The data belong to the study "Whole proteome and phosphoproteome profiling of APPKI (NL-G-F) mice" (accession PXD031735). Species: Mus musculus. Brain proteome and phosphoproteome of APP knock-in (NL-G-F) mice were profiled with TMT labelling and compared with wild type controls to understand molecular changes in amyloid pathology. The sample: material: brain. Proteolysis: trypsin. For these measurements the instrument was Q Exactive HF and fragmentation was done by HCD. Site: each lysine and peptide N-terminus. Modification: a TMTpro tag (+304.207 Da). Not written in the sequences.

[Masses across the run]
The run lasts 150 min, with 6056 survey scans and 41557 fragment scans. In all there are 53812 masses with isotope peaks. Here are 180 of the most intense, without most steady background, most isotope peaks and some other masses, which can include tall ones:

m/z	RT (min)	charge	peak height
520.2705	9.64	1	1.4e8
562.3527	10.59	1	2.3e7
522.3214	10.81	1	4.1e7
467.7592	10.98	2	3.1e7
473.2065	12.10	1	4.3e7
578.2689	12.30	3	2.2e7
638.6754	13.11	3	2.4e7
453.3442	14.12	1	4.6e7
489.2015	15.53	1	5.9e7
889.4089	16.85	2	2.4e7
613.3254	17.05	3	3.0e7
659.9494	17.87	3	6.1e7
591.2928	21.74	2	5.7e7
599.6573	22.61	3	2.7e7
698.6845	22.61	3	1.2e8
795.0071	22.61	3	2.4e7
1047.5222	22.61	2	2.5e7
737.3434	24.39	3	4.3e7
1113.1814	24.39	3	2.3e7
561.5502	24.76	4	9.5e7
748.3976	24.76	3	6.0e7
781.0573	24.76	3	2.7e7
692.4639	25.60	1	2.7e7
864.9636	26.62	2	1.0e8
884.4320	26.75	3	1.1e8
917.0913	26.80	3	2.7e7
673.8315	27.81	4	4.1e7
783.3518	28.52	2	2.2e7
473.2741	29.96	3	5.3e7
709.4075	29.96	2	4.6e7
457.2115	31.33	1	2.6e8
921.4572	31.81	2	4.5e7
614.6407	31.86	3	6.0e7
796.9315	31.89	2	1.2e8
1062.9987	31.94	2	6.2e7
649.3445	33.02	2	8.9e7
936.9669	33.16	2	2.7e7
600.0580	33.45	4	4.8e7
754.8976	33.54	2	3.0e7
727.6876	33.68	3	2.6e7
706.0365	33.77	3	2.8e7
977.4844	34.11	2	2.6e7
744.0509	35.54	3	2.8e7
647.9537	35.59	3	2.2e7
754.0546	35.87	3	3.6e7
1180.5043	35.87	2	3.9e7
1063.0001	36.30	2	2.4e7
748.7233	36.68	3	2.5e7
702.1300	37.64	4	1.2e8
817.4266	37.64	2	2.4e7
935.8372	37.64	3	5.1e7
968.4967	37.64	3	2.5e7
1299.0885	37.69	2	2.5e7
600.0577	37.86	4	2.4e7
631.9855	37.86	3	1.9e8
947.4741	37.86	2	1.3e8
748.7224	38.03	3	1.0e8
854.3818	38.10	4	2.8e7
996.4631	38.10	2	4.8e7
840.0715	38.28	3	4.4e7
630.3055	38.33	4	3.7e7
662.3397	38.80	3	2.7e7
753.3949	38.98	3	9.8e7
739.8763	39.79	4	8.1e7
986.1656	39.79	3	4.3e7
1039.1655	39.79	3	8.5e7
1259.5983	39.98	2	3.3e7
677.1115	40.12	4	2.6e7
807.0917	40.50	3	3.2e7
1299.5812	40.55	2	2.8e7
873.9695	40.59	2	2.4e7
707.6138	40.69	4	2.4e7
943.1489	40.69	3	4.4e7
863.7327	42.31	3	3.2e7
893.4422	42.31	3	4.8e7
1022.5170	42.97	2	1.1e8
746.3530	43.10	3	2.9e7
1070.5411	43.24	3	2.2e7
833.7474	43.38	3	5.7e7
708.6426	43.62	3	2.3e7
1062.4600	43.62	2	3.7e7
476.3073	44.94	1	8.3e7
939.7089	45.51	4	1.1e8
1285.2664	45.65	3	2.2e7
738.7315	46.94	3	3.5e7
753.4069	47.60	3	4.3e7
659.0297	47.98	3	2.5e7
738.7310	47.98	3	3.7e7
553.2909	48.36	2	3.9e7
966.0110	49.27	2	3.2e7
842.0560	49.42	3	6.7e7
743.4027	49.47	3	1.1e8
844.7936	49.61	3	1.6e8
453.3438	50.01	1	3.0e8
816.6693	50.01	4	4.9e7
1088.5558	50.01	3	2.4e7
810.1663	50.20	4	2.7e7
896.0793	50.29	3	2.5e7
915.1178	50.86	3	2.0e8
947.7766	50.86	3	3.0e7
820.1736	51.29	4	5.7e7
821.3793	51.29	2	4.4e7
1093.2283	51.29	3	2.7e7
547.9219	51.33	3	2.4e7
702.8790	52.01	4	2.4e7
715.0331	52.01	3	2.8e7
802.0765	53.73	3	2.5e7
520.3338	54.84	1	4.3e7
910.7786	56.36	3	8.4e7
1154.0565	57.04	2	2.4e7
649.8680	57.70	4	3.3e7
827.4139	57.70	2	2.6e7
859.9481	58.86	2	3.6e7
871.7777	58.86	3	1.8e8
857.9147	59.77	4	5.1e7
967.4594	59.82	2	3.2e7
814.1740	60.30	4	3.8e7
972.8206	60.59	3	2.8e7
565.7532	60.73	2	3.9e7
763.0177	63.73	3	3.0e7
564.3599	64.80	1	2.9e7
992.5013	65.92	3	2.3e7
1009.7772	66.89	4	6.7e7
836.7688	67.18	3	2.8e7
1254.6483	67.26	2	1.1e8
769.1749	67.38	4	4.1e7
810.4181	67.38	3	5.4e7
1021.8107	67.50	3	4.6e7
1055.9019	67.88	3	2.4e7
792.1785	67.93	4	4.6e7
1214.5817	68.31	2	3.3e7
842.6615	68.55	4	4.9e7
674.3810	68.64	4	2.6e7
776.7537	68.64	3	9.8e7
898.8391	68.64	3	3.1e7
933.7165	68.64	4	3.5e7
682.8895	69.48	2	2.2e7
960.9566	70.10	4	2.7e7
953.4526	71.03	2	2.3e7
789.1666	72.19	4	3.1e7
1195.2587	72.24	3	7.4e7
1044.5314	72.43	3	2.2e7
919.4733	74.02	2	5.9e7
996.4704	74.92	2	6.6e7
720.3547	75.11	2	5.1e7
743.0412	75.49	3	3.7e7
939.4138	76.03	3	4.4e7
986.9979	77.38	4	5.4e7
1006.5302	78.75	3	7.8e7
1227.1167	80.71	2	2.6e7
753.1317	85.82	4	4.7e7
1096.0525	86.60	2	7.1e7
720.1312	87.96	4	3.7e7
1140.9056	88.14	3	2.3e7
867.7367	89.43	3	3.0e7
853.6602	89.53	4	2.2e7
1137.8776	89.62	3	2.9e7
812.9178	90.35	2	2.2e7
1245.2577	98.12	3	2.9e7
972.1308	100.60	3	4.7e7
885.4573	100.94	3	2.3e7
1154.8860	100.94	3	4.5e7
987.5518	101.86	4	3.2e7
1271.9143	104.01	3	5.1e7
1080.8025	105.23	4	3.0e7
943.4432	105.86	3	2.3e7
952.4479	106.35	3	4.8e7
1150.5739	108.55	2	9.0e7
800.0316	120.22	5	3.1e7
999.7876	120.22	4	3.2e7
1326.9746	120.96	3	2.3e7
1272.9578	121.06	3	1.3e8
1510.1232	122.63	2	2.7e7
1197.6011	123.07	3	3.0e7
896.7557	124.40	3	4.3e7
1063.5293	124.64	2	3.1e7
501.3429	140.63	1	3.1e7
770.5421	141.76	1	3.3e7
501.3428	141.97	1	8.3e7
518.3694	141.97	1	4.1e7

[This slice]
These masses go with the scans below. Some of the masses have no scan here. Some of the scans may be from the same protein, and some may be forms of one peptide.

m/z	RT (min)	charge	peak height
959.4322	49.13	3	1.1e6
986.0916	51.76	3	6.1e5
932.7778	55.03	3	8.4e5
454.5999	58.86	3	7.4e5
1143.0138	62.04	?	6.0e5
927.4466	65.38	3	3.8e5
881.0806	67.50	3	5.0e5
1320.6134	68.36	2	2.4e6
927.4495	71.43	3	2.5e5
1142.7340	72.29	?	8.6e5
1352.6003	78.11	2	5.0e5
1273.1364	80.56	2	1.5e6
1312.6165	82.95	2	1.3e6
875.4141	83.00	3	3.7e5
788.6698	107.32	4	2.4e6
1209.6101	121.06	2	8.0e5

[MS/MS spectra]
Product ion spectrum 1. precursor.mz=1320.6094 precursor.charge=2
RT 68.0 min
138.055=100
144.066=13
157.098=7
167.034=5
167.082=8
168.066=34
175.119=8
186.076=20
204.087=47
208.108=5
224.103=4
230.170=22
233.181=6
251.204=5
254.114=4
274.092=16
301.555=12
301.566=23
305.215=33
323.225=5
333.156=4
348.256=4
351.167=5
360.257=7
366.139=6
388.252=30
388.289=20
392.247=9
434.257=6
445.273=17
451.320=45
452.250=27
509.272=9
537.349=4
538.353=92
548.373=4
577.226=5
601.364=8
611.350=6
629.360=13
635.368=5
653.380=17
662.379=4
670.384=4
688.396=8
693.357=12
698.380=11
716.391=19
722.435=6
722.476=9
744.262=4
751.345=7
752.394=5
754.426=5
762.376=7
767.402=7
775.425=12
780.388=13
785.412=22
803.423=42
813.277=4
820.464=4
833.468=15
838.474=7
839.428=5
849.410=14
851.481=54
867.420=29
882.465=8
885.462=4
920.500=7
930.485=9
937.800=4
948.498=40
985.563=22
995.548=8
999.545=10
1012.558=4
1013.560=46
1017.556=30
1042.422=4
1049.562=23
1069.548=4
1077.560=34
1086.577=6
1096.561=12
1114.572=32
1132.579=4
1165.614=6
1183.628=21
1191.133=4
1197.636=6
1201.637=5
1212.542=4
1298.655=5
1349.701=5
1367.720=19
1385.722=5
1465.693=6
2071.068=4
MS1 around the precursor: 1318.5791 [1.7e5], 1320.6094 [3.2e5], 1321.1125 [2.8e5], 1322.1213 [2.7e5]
What each peak is:
mz,ion
451.320,y1
538.353,y2
653.380,y3
754.426,y4
851.481,y5
452.250,b1
509.272,b2
693.357,b4
780.388,b5
867.420,b6
1077.560,b8
635.368,y3-H2O
833.468,y5-H2O
920.500,y6-H3PO4
1017.556,y7-H3PO4
1201.637,y9-H3PO4
1465.693,y11-H3PO4
445.273,b2-CH4SO
629.360,b4-CH4SO
716.391,b5-CH4SO
762.376,b5-H2O
803.423,b6-CH4SO
849.410,b6-H2O
1013.560,b8-CH4SO
752.394,a5
839.428,a6
1049.562,a8
305.215,tag ion
Peptide: M(+15.99)GPSSSPIPS(+79.97)PSPS(+79.97)PTDSK
Certainty: high, 95%

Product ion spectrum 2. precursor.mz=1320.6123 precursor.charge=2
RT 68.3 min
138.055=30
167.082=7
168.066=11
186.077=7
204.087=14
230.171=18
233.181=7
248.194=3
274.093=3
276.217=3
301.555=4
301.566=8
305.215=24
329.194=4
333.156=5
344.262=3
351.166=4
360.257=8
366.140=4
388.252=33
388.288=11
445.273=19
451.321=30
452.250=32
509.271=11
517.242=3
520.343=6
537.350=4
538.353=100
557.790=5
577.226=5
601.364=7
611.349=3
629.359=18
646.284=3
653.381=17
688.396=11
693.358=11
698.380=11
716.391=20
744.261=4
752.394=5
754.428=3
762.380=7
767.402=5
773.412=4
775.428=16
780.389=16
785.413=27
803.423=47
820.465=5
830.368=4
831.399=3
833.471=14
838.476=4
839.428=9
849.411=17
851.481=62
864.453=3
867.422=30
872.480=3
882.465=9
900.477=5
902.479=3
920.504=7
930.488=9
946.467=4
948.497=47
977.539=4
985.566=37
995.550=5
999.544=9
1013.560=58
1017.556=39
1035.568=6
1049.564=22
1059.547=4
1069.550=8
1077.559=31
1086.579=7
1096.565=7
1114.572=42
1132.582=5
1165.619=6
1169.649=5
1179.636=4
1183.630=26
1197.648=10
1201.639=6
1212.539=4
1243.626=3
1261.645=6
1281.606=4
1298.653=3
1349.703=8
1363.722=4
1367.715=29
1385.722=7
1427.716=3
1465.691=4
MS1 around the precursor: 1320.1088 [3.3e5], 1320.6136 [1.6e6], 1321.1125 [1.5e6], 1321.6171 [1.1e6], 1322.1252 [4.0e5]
What each peak is:
mz,ion
451.321,y1
538.353,y2
653.381,y3
754.428,y4
851.481,y5
452.250,b1
509.271,b2
693.358,b4
780.389,b5
867.422,b6
1077.559,b8
1261.645,b10
520.343,y2-H2O
833.471,y5-H2O
920.504,y6-H3PO4
1017.556,y7-H3PO4
1281.606,y9-H3PO4
1465.691,y11-H3PO4
830.368,y12-NH3 2+
445.273,b2-CH4SO
629.359,b4-CH4SO
716.391,b5-CH4SO
762.380,b5-H2O
803.423,b6-CH4SO
849.411,b6-H2O
900.477,b7-CH4SO
946.467,b7-H2O
1013.560,b8-CH4SO
1059.547,b8-H2O
1197.648,b10-CH4SO
1243.626,b10-H2O
1427.716,b12-H3PO4
752.394,a5
839.428,a6
1049.564,a8
305.215,tag ion
Peptide: M(+15.99)GPSSSPIPSPS(+79.97)PS(+79.97)PTDSK
Certainty: low, 50%
Close rivals: M(+15.99)GPSSSPIPS(+79.97)PSPS(+79.97)PTDSK, low, 50%

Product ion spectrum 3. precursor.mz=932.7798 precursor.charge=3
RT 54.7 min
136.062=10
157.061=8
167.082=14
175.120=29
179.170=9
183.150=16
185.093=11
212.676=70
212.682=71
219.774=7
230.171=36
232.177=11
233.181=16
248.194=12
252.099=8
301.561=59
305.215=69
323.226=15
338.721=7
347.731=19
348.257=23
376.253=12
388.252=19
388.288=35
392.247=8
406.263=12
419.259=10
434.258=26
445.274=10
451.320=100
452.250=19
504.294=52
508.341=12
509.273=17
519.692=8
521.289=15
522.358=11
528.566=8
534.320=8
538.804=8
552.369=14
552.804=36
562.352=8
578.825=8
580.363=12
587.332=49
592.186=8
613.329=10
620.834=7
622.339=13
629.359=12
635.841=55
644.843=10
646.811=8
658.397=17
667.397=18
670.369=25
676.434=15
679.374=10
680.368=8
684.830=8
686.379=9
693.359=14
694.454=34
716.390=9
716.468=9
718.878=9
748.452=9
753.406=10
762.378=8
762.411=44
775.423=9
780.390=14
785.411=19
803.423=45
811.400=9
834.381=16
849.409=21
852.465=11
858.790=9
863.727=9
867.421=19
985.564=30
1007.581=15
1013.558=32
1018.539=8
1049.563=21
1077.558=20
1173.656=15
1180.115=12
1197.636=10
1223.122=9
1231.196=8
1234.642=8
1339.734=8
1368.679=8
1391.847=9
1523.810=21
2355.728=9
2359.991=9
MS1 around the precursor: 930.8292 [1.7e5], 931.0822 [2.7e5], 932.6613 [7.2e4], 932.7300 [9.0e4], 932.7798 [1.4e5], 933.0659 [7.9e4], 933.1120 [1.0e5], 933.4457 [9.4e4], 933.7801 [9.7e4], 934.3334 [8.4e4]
Relative to scan 1, the neutral mass is about 156.11 Da heavier. The peaks in common include scan 1's b1, b2, b4, b5, b6 and b8. Shifted by that mass: that scan's y2 to 694.454 (y3 here), y5 to 1007.581 (y6 here).
What each peak is:
mz,ion
175.120,y1
694.454,y3
347.731,y3 2+
1007.581,y6
504.294,y6 2+
452.250,b1
509.273,b2
693.359,b4
780.390,b5
867.421,b6
1077.558,b8
538.804,y7-H3PO4 2+
1173.656,y8-H3PO4
587.332,y8-H3PO4 2+
679.374,y10-H3PO4 2+
811.400,y12-H3PO4 2+
445.274,b2-CH4SO
629.359,b4-CH4SO
716.390,b5-CH4SO
762.378,b5-H2O
803.423,b6-CH4SO
849.409,b6-H2O
1013.558,b8-CH4SO
1049.563,a8
305.215,tag ion
Peptide: M(+15.99)GPSSSPIPS(+79.97)PSPS(+79.97)PTDSKR
Certainty: moderate, 75%
Close rivals: M(+15.99)GPSSSPIPSPS(+79.97)PS(+79.97)PTDSKR, very low, 25%

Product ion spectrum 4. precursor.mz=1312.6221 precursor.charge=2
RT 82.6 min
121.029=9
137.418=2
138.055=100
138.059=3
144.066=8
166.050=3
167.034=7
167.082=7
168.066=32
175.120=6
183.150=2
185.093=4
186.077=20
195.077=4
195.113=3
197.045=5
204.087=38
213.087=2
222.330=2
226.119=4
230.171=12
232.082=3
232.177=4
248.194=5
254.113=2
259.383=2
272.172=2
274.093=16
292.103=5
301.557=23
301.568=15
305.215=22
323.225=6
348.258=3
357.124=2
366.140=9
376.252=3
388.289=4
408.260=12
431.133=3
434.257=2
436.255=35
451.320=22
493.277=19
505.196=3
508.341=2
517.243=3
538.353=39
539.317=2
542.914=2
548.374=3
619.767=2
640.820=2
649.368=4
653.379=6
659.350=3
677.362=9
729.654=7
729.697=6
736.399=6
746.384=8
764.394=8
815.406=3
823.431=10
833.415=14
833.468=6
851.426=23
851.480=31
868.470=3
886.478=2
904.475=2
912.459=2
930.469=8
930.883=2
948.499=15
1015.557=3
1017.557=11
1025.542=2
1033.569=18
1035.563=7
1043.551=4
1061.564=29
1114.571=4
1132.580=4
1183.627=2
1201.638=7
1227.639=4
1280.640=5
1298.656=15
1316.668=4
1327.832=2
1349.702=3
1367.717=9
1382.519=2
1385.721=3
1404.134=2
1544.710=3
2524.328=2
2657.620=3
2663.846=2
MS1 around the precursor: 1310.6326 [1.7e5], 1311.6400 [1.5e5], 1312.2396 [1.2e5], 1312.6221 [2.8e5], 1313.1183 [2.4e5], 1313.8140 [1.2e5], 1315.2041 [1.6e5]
Against scan 1, the neutral mass is about 15.97 Da lighter. The peaks in common include scan 1's y1, y2, y3 and y5. Shifted by that mass: scan 1's b6 to 851.426, b8 to 1061.564.
What each peak is:
mz,ion
451.320,y1
538.353,y2
653.379,y3
851.480,y5
1035.563,y7
436.255,b1
493.277,b2
677.362,b4
764.394,b5
851.426,b6
1061.564,b8
833.468,y5-H2O
1017.557,y7-H2O
1201.638,y9-H3PO4
659.350,b4-H2O
746.384,b5-H2O
833.415,b6-H2O
930.469,b7-H2O
1043.551,b8-H2O
1227.639,b10-H3PO4
408.260,a1
649.368,a4
736.399,a5
823.431,a6
1033.569,a8
305.215,tag ion
Peptide: MGPSSSPIPS(+79.97)PS(+79.97)PSPTDSK
Certainty: high, 85%
Close rivals: MGPSSSPIPS(+79.97)PSPS(+79.97)PTDSK, very low, 10%

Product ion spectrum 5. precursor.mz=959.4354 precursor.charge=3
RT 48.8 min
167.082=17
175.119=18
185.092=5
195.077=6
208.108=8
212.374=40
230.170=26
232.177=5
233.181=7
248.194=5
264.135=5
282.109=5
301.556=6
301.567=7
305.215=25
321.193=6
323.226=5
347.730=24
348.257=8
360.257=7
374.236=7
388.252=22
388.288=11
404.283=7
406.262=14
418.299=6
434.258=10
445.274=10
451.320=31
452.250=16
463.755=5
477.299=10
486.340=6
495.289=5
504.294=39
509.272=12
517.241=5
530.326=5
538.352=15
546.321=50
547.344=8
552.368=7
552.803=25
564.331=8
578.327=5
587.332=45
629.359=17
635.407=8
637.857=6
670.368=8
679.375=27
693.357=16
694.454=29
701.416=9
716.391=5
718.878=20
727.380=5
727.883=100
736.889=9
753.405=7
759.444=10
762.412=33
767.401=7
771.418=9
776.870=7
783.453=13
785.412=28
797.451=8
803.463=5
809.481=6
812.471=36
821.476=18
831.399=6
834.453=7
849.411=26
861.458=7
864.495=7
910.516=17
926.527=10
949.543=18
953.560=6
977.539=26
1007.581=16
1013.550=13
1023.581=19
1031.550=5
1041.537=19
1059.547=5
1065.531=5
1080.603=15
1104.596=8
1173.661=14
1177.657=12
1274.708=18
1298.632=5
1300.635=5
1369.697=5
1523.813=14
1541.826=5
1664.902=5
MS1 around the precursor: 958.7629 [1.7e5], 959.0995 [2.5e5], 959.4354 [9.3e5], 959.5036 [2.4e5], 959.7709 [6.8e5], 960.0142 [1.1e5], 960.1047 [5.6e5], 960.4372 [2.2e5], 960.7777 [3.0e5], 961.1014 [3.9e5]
Against scan 1, this peptide measures about 236.08 Da heavier. The peaks in common include scan 1's b1, b2 and b4.
What each peak is:
mz,ion
175.119,y1
694.454,y3
347.730,y3 2+
809.481,y4
1007.581,y6
504.294,y6 2+
452.250,b1
509.272,b2
693.357,b4
495.289,y6-H2O 2+
1173.661,y8-H3PO4
587.332,y8-H3PO4 2+
679.375,y10-H3PO4 2+
445.274,b2-CH4SO
629.359,b4-CH4SO
716.391,b5-CH4SO
849.411,b6-H3PO4
1059.547,b8-H3PO4
578.327,a3
305.215,tag ion
Peptide: M(+15.99)GPSSS(+79.97)PIPS(+79.97)PSPS(+79.97)PTDSKR
Certainty: low, 50%
Close rivals: M(+15.99)GPSS(+79.97)SPIPS(+79.97)PSPS(+79.97)PTDSKR, very low, 20%; M(+15.99)GPSS(+79.97)S(+79.97)PIPSPSPS(+79.97)PTDSKR, very low, 10%; M(+15.99)GPSSS(+79.97)PIPSPS(+79.97)PS(+79.97)PTDSKR, very low, 10%

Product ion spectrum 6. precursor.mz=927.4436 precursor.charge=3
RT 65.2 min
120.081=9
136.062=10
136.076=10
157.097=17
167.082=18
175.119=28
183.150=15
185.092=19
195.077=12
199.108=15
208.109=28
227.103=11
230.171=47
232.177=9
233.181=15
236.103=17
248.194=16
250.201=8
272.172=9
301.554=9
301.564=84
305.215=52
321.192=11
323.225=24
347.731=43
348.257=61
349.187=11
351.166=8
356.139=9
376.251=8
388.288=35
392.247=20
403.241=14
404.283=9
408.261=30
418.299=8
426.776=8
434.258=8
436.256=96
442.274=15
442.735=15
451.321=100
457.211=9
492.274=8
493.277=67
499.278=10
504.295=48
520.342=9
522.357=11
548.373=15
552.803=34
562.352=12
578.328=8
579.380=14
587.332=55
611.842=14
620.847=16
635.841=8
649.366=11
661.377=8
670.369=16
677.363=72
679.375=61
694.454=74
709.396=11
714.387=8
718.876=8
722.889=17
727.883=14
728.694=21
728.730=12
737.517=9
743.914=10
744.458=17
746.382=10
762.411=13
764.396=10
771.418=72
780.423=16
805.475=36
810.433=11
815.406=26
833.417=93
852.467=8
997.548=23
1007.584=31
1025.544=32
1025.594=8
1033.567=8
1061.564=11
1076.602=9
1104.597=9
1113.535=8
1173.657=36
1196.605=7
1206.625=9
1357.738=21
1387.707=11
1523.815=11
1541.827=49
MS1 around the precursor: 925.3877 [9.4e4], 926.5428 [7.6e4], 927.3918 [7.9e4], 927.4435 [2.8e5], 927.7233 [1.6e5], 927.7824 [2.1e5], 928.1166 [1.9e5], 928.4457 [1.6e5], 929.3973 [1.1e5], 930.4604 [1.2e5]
Compared with scan 4, the neutral mass is about 156.08 Da heavier. Recurring here: that scan's b1, b2, b4 and b5.
What each peak is:
mz,ion
175.119,y1
694.454,y3
347.731,y3 2+
1007.584,y6
504.295,y6 2+
436.256,b1
493.277,b2
677.363,b4
764.396,b5
1076.602,y7-H3PO4
1173.657,y8-H3PO4
587.332,y8-H3PO4 2+
1357.738,y10-H3PO4
679.375,y10-H3PO4 2+
722.889,y11-H3PO4 2+
1541.827,y12-H3PO4
771.418,y12-H3PO4 2+
746.382,b5-H2O
833.417,b6-H3PO4
408.261,a1
649.366,a4
157.097,int. PS-CO
167.082,int. PS-H2O
185.092,int. PS
199.108,int. PT
520.342,int. SK
305.215,tag ion
Peptide: MGPSSS(+79.97)PIPSPSPS(+79.97)PTDSKR
Certainty: high, 95%

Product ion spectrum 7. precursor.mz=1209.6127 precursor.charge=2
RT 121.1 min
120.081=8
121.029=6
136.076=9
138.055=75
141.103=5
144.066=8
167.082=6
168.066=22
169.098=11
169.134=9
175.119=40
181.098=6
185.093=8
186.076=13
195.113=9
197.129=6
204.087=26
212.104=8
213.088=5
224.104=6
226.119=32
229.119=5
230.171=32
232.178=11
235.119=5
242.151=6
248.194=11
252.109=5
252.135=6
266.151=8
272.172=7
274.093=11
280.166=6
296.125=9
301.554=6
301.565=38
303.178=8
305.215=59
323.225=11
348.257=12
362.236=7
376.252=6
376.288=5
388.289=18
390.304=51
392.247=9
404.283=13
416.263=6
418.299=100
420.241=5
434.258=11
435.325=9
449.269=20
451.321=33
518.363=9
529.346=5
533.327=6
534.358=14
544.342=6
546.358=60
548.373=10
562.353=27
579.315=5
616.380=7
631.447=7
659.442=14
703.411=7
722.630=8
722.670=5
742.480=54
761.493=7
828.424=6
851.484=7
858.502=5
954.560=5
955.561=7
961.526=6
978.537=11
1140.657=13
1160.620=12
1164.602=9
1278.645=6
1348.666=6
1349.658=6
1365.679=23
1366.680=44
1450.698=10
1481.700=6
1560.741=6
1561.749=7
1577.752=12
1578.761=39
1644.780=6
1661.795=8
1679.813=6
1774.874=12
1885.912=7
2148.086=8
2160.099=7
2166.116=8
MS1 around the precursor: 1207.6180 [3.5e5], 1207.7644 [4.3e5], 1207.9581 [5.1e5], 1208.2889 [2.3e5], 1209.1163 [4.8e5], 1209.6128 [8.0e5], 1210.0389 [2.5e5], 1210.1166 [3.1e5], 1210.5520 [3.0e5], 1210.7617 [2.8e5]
What each peak is:
mz,ion
175.119,y1
303.178,y2
416.263,y3
529.346,y4
616.380,y5
703.411,y6
978.537,y8
1164.602,y10
1278.645,y11
1365.679,y12
1577.752,y14
418.299,b1
546.358,b2
659.442,b3
1560.741,y14-NH3
742.480,b4-H3PO4
954.560,b6-H3PO4
390.304,a1
518.363,a2
631.447,a3
120.081,imm. F
305.215,tag ion
955.561,b6-H3PO4 iso1
1366.680,y12 iso1
1561.749,y14-NH3 iso1
1578.761,y14 iso1
Peptide: LQIT(+79.97)PDSNGEQFSSLIQR with an M+1 precursor
Certainty: high, 95%

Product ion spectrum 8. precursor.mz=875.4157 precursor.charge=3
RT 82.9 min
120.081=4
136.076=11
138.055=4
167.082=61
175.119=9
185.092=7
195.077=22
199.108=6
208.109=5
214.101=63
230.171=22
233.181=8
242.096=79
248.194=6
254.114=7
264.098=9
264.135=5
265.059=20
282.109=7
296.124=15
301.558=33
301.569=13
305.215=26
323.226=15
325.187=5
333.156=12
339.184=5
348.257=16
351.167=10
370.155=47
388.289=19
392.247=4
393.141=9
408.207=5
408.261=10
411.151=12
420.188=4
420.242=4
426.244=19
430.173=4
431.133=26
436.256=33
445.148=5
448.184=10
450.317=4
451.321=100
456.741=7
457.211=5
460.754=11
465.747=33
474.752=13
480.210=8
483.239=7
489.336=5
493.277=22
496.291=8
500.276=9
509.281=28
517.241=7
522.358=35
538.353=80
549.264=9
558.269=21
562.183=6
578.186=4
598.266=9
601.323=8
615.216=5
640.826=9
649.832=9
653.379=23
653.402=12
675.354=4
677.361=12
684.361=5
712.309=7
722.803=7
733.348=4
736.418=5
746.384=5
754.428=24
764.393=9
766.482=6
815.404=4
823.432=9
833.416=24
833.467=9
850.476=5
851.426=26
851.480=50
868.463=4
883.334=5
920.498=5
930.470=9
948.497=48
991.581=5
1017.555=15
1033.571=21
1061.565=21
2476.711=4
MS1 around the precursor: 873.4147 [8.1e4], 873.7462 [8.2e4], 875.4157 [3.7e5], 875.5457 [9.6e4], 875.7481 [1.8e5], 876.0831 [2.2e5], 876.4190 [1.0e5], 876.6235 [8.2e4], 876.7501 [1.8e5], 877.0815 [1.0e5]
Same neutral mass as scan 4, in a different charge state and at about the same time. A modification may sit on another residue here, which would move the fragments between the two sites. Shared peaks include that scan's b4, b5, b6, b8, y1, y2, y3 and y5.
What each peak is:
mz,ion
451.321,y1
538.353,y2
653.379,y3
754.428,y4
851.480,y5
426.244,y5 2+
558.269,y7 2+
436.256,b1
493.277,b2
677.361,b4
764.393,b5
851.426,b6
1061.565,b8
736.418,y4-H2O
833.467,y5-H2O
920.498,y6-H3PO4
460.754,y6-H3PO4 2+
1017.555,y7-H3PO4
509.281,y7-H3PO4 2+
549.264,y7-H2O 2+
601.323,y9-H3PO4 2+
733.348,y11-H3PO4 2+
746.384,b5-H2O
833.416,b6-H2O
930.470,b7-H2O
408.261,a1
823.432,a6
1033.571,a8
578.186,int. PS(+79.97)PTD
305.215,tag ion
Peptide: MGPSSSPIPS(+79.97)PSPS(+79.97)PTDSK
Certainty: high, 85%
Close rivals: MGPSSSPIPSPS(+79.97)PS(+79.97)PTDSK, very low, 10%

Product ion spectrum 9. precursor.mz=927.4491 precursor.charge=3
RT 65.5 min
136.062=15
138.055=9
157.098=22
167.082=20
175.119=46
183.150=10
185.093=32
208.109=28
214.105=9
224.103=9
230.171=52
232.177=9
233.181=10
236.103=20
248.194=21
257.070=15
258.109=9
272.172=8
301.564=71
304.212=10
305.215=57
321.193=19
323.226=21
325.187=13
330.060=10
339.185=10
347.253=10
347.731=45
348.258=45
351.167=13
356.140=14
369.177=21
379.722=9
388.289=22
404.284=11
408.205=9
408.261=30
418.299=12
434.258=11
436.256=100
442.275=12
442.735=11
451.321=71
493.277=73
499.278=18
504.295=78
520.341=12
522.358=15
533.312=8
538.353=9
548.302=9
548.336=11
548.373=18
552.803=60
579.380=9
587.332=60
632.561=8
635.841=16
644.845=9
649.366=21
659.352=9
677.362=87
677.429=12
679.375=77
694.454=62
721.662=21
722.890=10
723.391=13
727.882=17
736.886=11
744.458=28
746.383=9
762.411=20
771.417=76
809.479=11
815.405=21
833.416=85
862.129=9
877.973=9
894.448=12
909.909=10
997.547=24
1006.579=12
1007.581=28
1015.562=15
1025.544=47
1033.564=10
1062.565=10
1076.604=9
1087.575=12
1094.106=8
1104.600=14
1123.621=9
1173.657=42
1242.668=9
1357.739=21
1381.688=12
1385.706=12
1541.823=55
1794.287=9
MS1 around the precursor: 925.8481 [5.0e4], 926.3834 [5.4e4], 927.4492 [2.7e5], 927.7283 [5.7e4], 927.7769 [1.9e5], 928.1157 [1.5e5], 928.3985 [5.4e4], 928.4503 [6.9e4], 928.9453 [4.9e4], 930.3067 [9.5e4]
Same precursor as scan 6 and at about the same time. The peaks in common include that scan's b1, b2, b4, y1, y3, y3 2+, y6 and y6 2+.
What each peak is:
mz,ion
175.119,y1
304.212,y2 2+
694.454,y3
347.731,y3 2+
809.479,y4
1007.581,y6
504.295,y6 2+
436.256,b1
493.277,b2
677.362,b4
677.429,y3-NH3
1076.604,y7-H3PO4
1173.657,y8-H3PO4
587.332,y8-H3PO4 2+
1357.739,y10-H3PO4
679.375,y10-H3PO4 2+
722.890,y11-H3PO4 2+
1541.823,y12-H3PO4
771.417,y12-H3PO4 2+
659.352,b4-H2O
746.383,b5-H2O
833.416,b6-H3PO4
408.261,a1
649.366,a4
157.098,int. PS-CO
167.082,int. PS-H2O
185.093,int. PS
369.177,int. PSPS
520.341,int. SK
305.215,tag ion
723.391,y11-H3PO4 2+ iso1
Peptide: MGPSSS(+79.97)PIPSPSPS(+79.97)PTDSKR
Certainty: high, 85%
Close rivals: MGPSS(+79.97)SPIPSPSPS(+79.97)PTDSKR, very low, 15%

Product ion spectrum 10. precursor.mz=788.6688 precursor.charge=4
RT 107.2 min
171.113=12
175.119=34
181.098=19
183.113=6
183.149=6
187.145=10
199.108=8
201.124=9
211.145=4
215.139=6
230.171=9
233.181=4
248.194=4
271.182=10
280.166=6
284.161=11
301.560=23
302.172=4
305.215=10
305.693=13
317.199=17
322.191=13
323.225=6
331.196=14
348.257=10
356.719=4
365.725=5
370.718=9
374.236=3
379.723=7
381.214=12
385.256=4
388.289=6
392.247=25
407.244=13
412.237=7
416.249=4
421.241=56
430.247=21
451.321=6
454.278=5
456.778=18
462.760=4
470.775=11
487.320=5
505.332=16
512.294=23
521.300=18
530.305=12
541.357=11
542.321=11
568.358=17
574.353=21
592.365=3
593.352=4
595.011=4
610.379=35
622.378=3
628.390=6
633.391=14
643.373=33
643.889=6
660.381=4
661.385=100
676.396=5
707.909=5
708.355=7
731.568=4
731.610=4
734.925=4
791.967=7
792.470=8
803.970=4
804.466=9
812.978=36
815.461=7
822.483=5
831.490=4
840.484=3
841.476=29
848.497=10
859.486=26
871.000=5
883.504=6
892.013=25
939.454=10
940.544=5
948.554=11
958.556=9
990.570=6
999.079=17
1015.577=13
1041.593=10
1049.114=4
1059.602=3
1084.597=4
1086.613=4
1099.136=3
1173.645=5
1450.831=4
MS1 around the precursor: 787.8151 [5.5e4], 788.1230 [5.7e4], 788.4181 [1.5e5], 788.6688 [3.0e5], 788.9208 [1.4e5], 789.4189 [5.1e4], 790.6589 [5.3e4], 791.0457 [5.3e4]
What each peak is:
mz,ion
175.119,y1
541.357,y4
271.182,y4 2+
708.355,y5
392.247,b1
505.332,b2
592.365,b3
610.379,y5-H3PO4
305.693,y5-H3PO4 2+
707.909,y10-H3PO4 2+
812.978,y12-H3PO4 2+
848.497,y13-H3PO4 2+
892.013,y14-H3PO4 2+
948.554,y15-H3PO4 2+
999.079,y16-H3PO4 2+
1099.136,y18-H3PO4 2+
487.320,b2-H2O
574.353,b3-H2O
661.385,b4-H3PO4
859.486,b6-H3PO4
939.454,b6-H2O
958.556,b7-H3PO4
1059.602,b8-H3PO4
284.161,int. TVT-H2O
302.172,int. TVT
676.396,int. GAKD
305.215,tag ion
Peptide: SLSS(+79.97)PTVTLSAPLEGAKDS(+79.97)PIRR with an M+1 precursor
Certainty: high, 90%
Close rivals: SLS(+79.97)SPTVTLSAPLEGAKDS(+79.97)PIRR with an M+1 precursor, very low, 5%

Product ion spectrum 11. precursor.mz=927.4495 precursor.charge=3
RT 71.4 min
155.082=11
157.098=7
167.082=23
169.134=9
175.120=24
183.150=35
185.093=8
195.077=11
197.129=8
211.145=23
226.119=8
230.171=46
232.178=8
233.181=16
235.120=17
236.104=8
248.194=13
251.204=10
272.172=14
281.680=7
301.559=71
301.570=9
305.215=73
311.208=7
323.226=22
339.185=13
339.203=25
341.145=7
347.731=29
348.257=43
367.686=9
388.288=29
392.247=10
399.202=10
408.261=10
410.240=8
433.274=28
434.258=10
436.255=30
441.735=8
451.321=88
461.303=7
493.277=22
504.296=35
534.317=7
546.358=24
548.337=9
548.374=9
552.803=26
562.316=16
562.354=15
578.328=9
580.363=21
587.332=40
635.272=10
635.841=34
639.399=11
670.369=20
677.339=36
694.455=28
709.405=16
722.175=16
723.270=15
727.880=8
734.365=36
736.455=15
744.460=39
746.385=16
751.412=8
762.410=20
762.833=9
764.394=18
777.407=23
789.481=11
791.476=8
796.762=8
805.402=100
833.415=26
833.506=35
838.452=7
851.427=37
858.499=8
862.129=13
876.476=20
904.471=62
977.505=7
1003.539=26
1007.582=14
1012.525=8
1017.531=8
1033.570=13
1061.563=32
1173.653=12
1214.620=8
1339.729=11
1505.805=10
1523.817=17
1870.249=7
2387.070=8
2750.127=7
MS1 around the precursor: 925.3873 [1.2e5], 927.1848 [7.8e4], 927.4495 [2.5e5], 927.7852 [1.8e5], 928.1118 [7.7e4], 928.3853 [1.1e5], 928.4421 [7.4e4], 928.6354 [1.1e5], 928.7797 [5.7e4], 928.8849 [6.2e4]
Same precursor as scan 9, but 6 min later. A modification may sit on another residue here, which would move the fragments between the two sites. Shared peaks include that scan's b1, b2, y1, y3, y3 2+, y6 and y6 2+.
What each peak is:
mz,ion
175.120,y1
694.455,y3
347.731,y3 2+
1007.582,y6
504.296,y6 2+
436.255,b1
493.277,b2
764.394,b5
851.427,b6
1061.563,b8
791.476,y4-H2O
1173.653,y8-H3PO4
587.332,y8-H3PO4 2+
746.385,b5-H2O
833.415,b6-H2O
408.261,a1
1033.570,a8
305.215,tag ion
Peptide: MGPSSSPIPSPS(+79.97)PS(+79.97)PTDSKR
Certainty: moderate, 65%
Close rivals: MGPSSSPIPS(+79.97)PSPS(+79.97)PTDSKR, very low, 20%

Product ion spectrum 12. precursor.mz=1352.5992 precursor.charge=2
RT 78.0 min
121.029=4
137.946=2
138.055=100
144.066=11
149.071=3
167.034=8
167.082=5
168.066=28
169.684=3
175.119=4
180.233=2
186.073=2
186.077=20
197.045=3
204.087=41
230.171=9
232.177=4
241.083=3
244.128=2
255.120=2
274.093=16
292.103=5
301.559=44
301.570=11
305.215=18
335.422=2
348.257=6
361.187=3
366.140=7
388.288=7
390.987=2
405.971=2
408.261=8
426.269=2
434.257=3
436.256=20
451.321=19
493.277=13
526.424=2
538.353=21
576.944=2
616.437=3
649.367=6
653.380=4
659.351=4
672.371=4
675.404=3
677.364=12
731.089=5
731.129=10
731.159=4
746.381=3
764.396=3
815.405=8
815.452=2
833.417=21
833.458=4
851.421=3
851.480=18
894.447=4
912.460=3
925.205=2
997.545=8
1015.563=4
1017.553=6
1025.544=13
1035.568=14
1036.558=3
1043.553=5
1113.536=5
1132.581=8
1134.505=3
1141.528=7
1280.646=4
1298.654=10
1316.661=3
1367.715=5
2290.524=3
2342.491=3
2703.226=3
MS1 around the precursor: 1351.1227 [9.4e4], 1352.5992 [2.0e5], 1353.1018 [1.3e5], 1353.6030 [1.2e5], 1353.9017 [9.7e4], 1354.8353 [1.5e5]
Compared with scan 4, this peptide measures about 79.95 Da heavier. The peaks in common include that scan's b2, b4, b5, y1, y2, y3, y5 and y7. Shifted by that mass: scan 4's b8 to 1141.528.
What each peak is:
mz,ion
451.321,y1
538.353,y2
653.380,y3
851.480,y5
1035.568,y7
436.256,b1
493.277,b2
677.364,b4
764.396,b5
1141.528,b8
1017.553,y7-H2O
659.351,b4-H2O
746.381,b5-H2O
833.417,b6-H3PO4
1043.553,b8-H3PO4
408.261,a1
649.367,a4
1113.536,a8
305.215,tag ion
Peptide: MGPSSS(+79.97)PIPS(+79.97)PS(+79.97)PSPTDSK
Certainty: moderate, 80%
Close rivals: MGPSSS(+79.97)PIPSPS(+79.97)PS(+79.97)PTDSK, very low, 5%; other, very low, 15%

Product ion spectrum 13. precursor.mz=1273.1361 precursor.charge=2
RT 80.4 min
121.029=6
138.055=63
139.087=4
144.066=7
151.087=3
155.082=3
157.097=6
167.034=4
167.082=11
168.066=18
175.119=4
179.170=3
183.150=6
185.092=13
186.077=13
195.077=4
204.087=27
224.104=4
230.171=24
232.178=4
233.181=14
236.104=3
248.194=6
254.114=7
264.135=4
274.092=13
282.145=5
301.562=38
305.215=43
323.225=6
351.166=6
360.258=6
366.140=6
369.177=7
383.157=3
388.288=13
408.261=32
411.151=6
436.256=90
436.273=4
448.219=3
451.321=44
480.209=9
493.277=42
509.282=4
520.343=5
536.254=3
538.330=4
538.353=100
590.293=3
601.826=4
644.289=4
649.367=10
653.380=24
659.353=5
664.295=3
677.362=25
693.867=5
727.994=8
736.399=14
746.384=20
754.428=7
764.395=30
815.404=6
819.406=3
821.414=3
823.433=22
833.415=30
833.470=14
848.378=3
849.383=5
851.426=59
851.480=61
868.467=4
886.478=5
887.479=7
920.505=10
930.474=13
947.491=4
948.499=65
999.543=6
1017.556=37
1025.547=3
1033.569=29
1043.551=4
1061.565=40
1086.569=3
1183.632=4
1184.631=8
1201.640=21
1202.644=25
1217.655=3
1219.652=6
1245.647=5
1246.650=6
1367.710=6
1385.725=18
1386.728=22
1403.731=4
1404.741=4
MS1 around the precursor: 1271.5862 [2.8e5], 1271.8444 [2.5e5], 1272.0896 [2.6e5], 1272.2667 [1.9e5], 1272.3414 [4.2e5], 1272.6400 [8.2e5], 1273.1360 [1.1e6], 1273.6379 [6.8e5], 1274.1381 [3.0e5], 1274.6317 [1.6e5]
What each peak is:
mz,ion
451.321,y1
538.353,y2
653.380,y3
754.428,y4
851.480,y5
436.256,b1
493.277,b2
677.362,b4
764.395,b5
851.426,b6
1061.565,b8
1245.647,b10
520.343,y2-H2O
833.470,y5-H2O
920.505,y6-H3PO4
1017.556,y7-H3PO4
1201.640,y9-H3PO4
1385.725,y11-H3PO4
659.353,b4-H2O
746.384,b5-H2O
833.415,b6-H2O
930.474,b7-H2O
1043.551,b8-H2O
408.261,a1
649.367,a4
736.399,a5
823.433,a6
1033.569,a8
1217.655,a10
155.082,int. GP
157.097,int. PS-CO
167.082,int. PS-H2O
185.092,int. PS
264.135,int. PSP-H2O
282.145,int. PSP
369.177,int. PSPS
305.215,tag ion
1202.644,y9-H3PO4 iso1
1246.650,b10 iso1
1386.728,y11-H3PO4 iso1
Peptide: MGPSSSPIPSPSPS(+79.97)PTDSK with an M+1 precursor
Certainty: very high, 99%

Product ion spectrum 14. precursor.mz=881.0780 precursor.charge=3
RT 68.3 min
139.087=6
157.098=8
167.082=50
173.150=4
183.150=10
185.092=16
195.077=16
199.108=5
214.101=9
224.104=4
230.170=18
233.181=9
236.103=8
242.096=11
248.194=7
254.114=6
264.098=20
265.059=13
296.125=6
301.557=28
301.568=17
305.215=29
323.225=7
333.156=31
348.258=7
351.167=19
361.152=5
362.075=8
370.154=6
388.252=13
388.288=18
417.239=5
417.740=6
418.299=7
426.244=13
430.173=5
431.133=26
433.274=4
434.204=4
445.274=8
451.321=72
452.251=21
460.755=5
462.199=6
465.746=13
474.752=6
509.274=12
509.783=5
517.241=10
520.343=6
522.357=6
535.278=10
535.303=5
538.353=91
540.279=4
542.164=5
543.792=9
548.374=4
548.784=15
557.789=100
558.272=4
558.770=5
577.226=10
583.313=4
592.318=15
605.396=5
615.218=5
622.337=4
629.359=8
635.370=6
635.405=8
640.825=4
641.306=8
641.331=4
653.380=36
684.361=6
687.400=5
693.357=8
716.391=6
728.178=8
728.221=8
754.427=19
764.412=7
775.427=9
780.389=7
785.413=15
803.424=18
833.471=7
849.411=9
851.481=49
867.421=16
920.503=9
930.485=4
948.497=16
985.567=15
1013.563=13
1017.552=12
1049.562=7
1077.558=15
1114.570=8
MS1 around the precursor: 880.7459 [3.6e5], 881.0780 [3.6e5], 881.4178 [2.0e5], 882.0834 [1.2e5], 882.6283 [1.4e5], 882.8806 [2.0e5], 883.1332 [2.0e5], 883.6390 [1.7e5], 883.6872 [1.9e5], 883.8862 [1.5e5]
What each peak is:
mz,ion
451.321,y1
538.353,y2
653.380,y3
754.427,y4
851.481,y5
426.244,y5 2+
558.272,y7 2+
452.251,b1
509.274,b2
693.357,b4
780.389,b5
867.421,b6
1077.558,b8
520.343,y2-H2O
635.370,y3-H2O
833.471,y5-H2O
417.239,y5-H2O 2+
920.503,y6-H3PO4
460.755,y6-H3PO4 2+
1017.552,y7-H3PO4
641.306,y9-H3PO4 2+
445.274,b2-CH4SO
629.359,b4-CH4SO
716.391,b5-CH4SO
803.424,b6-CH4SO
849.411,b6-H2O
1013.563,b8-CH4SO
1049.562,a8
305.215,tag ion
417.740,y5-H2O 2+ iso1
558.770,y7 2+ iso1
Peptide: M(+15.99)GPSSSPIPSPS(+79.97)PS(+79.97)PTDSK with an M+1 precursor
Certainty: high, 85%
Close rivals: M(+15.99)GPSSSPIPS(+79.97)PSPS(+79.97)PTDSK with an M+1 precursor, very low, 15%

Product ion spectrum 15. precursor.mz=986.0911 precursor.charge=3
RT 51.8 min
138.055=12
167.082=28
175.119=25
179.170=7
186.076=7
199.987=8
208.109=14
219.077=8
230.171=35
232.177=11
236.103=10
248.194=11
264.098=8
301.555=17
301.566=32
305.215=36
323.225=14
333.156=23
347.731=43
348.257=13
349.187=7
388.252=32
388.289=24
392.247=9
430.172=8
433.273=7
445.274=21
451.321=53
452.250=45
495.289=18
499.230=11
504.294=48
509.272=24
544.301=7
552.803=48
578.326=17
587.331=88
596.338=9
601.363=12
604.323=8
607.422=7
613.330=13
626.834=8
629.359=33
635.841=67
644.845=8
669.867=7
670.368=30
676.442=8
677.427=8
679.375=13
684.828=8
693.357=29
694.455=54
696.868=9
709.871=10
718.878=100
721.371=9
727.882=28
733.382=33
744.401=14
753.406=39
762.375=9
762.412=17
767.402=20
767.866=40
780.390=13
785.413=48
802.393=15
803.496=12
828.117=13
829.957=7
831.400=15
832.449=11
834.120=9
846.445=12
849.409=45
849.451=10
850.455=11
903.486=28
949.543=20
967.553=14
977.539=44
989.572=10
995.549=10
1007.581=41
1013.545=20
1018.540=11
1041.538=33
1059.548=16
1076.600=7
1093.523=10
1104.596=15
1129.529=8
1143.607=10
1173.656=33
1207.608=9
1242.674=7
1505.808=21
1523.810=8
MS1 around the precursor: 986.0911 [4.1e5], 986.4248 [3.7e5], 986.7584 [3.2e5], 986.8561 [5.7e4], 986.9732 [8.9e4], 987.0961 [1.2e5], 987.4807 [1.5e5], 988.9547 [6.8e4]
Relative to scan 9, the neutral mass is about 175.93 Da heavier. Shared peaks include scan 9's y1, y3, y3 2+, y6 and y6 2+.
What each peak is:
mz,ion
175.119,y1
607.422,y2
694.455,y3
347.731,y3 2+
1007.581,y6
504.294,y6 2+
452.250,b1
509.272,b2
693.357,b4
780.390,b5
676.442,y3-H2O
677.427,y3-NH3
989.572,y6-H2O
495.289,y6-H2O 2+
1076.600,y7-H3PO4
1173.656,y8-H3PO4
587.331,y8-H3PO4 2+
445.274,b2-CH4SO
629.359,b4-CH4SO
762.375,b5-H2O
849.409,b6-H3PO4
1059.548,b8-H3PO4
1093.523,b8-CH4SO
578.326,a3
305.215,tag ion
Peptide: M(+15.99)GPSSS(+79.97)PIPS(+79.97)PS(+79.97)PS(+79.97)PTDSKR
Certainty: very high, 98%

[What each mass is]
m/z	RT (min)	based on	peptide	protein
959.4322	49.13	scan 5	M(+15.99)GPSSS(+79.97)PIPS(+79.97)PSPS(+79.97)PTDSKR (site uncertain)	Prkcg
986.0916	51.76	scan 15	M(+15.99)GPSSS(+79.97)PIPS(+79.97)PS(+79.97)PS(+79.97)PTDSKR	Prkcg
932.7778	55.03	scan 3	M(+15.99)GPSSSPIPS(+79.97)PSPS(+79.97)PTDSKR (site uncertain)	Prkcg
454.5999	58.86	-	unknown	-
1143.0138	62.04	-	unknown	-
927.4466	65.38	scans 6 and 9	MGPSSS(+79.97)PIPSPSPS(+79.97)PTDSKR	Prkcg
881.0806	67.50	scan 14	M(+15.99)GPSSSPIPSPS(+79.97)PS(+79.97)PTDSK with an M+1 precursor (site uncertain)	Prkcg
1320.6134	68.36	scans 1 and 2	M(+15.99)GPSSSPIPS(+79.97)PSPS(+79.97)PTDSK	Prkcg
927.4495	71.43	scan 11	MGPSSSPIPSPS(+79.97)PS(+79.97)PTDSKR (site uncertain)	Prkcg
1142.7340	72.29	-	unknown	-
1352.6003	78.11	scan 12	MGPSSS(+79.97)PIPS(+79.97)PS(+79.97)PSPTDSK (site uncertain)	Prkcg
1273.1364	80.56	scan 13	MGPSSSPIPSPSPS(+79.97)PTDSK with an M+1 precursor	Prkcg
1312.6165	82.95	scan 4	MGPSSSPIPS(+79.97)PS(+79.97)PSPTDSK (site uncertain)	Prkcg
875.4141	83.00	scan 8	MGPSSSPIPS(+79.97)PSPS(+79.97)PTDSK (site uncertain)	Prkcg
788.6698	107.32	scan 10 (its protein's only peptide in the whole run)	SLSS(+79.97)PTVTLSAPLEGAKDS(+79.97)PIRR with an M+1 precursor (site uncertain)	Nedd4l (rests on one peptide)
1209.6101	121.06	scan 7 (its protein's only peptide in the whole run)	LQIT(+79.97)PDSNGEQFSSLIQR with an M+1 precursor	Nedd4l (rests on one peptide)

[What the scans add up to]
- Scans 1, 2, 3, 4, 5, 6, 8, 9, 11, 12, 13, 14 and 15: 2 peptides of Protein kinase C gamma type (Prkcg, P63318). These scans cover residues 317-336 of its 697 residues.
- Scans 7 and 10: 2 peptides of E3 ubiquitin-protein ligase NEDD4-like (Nedd4l, Q8CFI0). These scans cover residues 344-361 and 475-497 of its 1004 residues.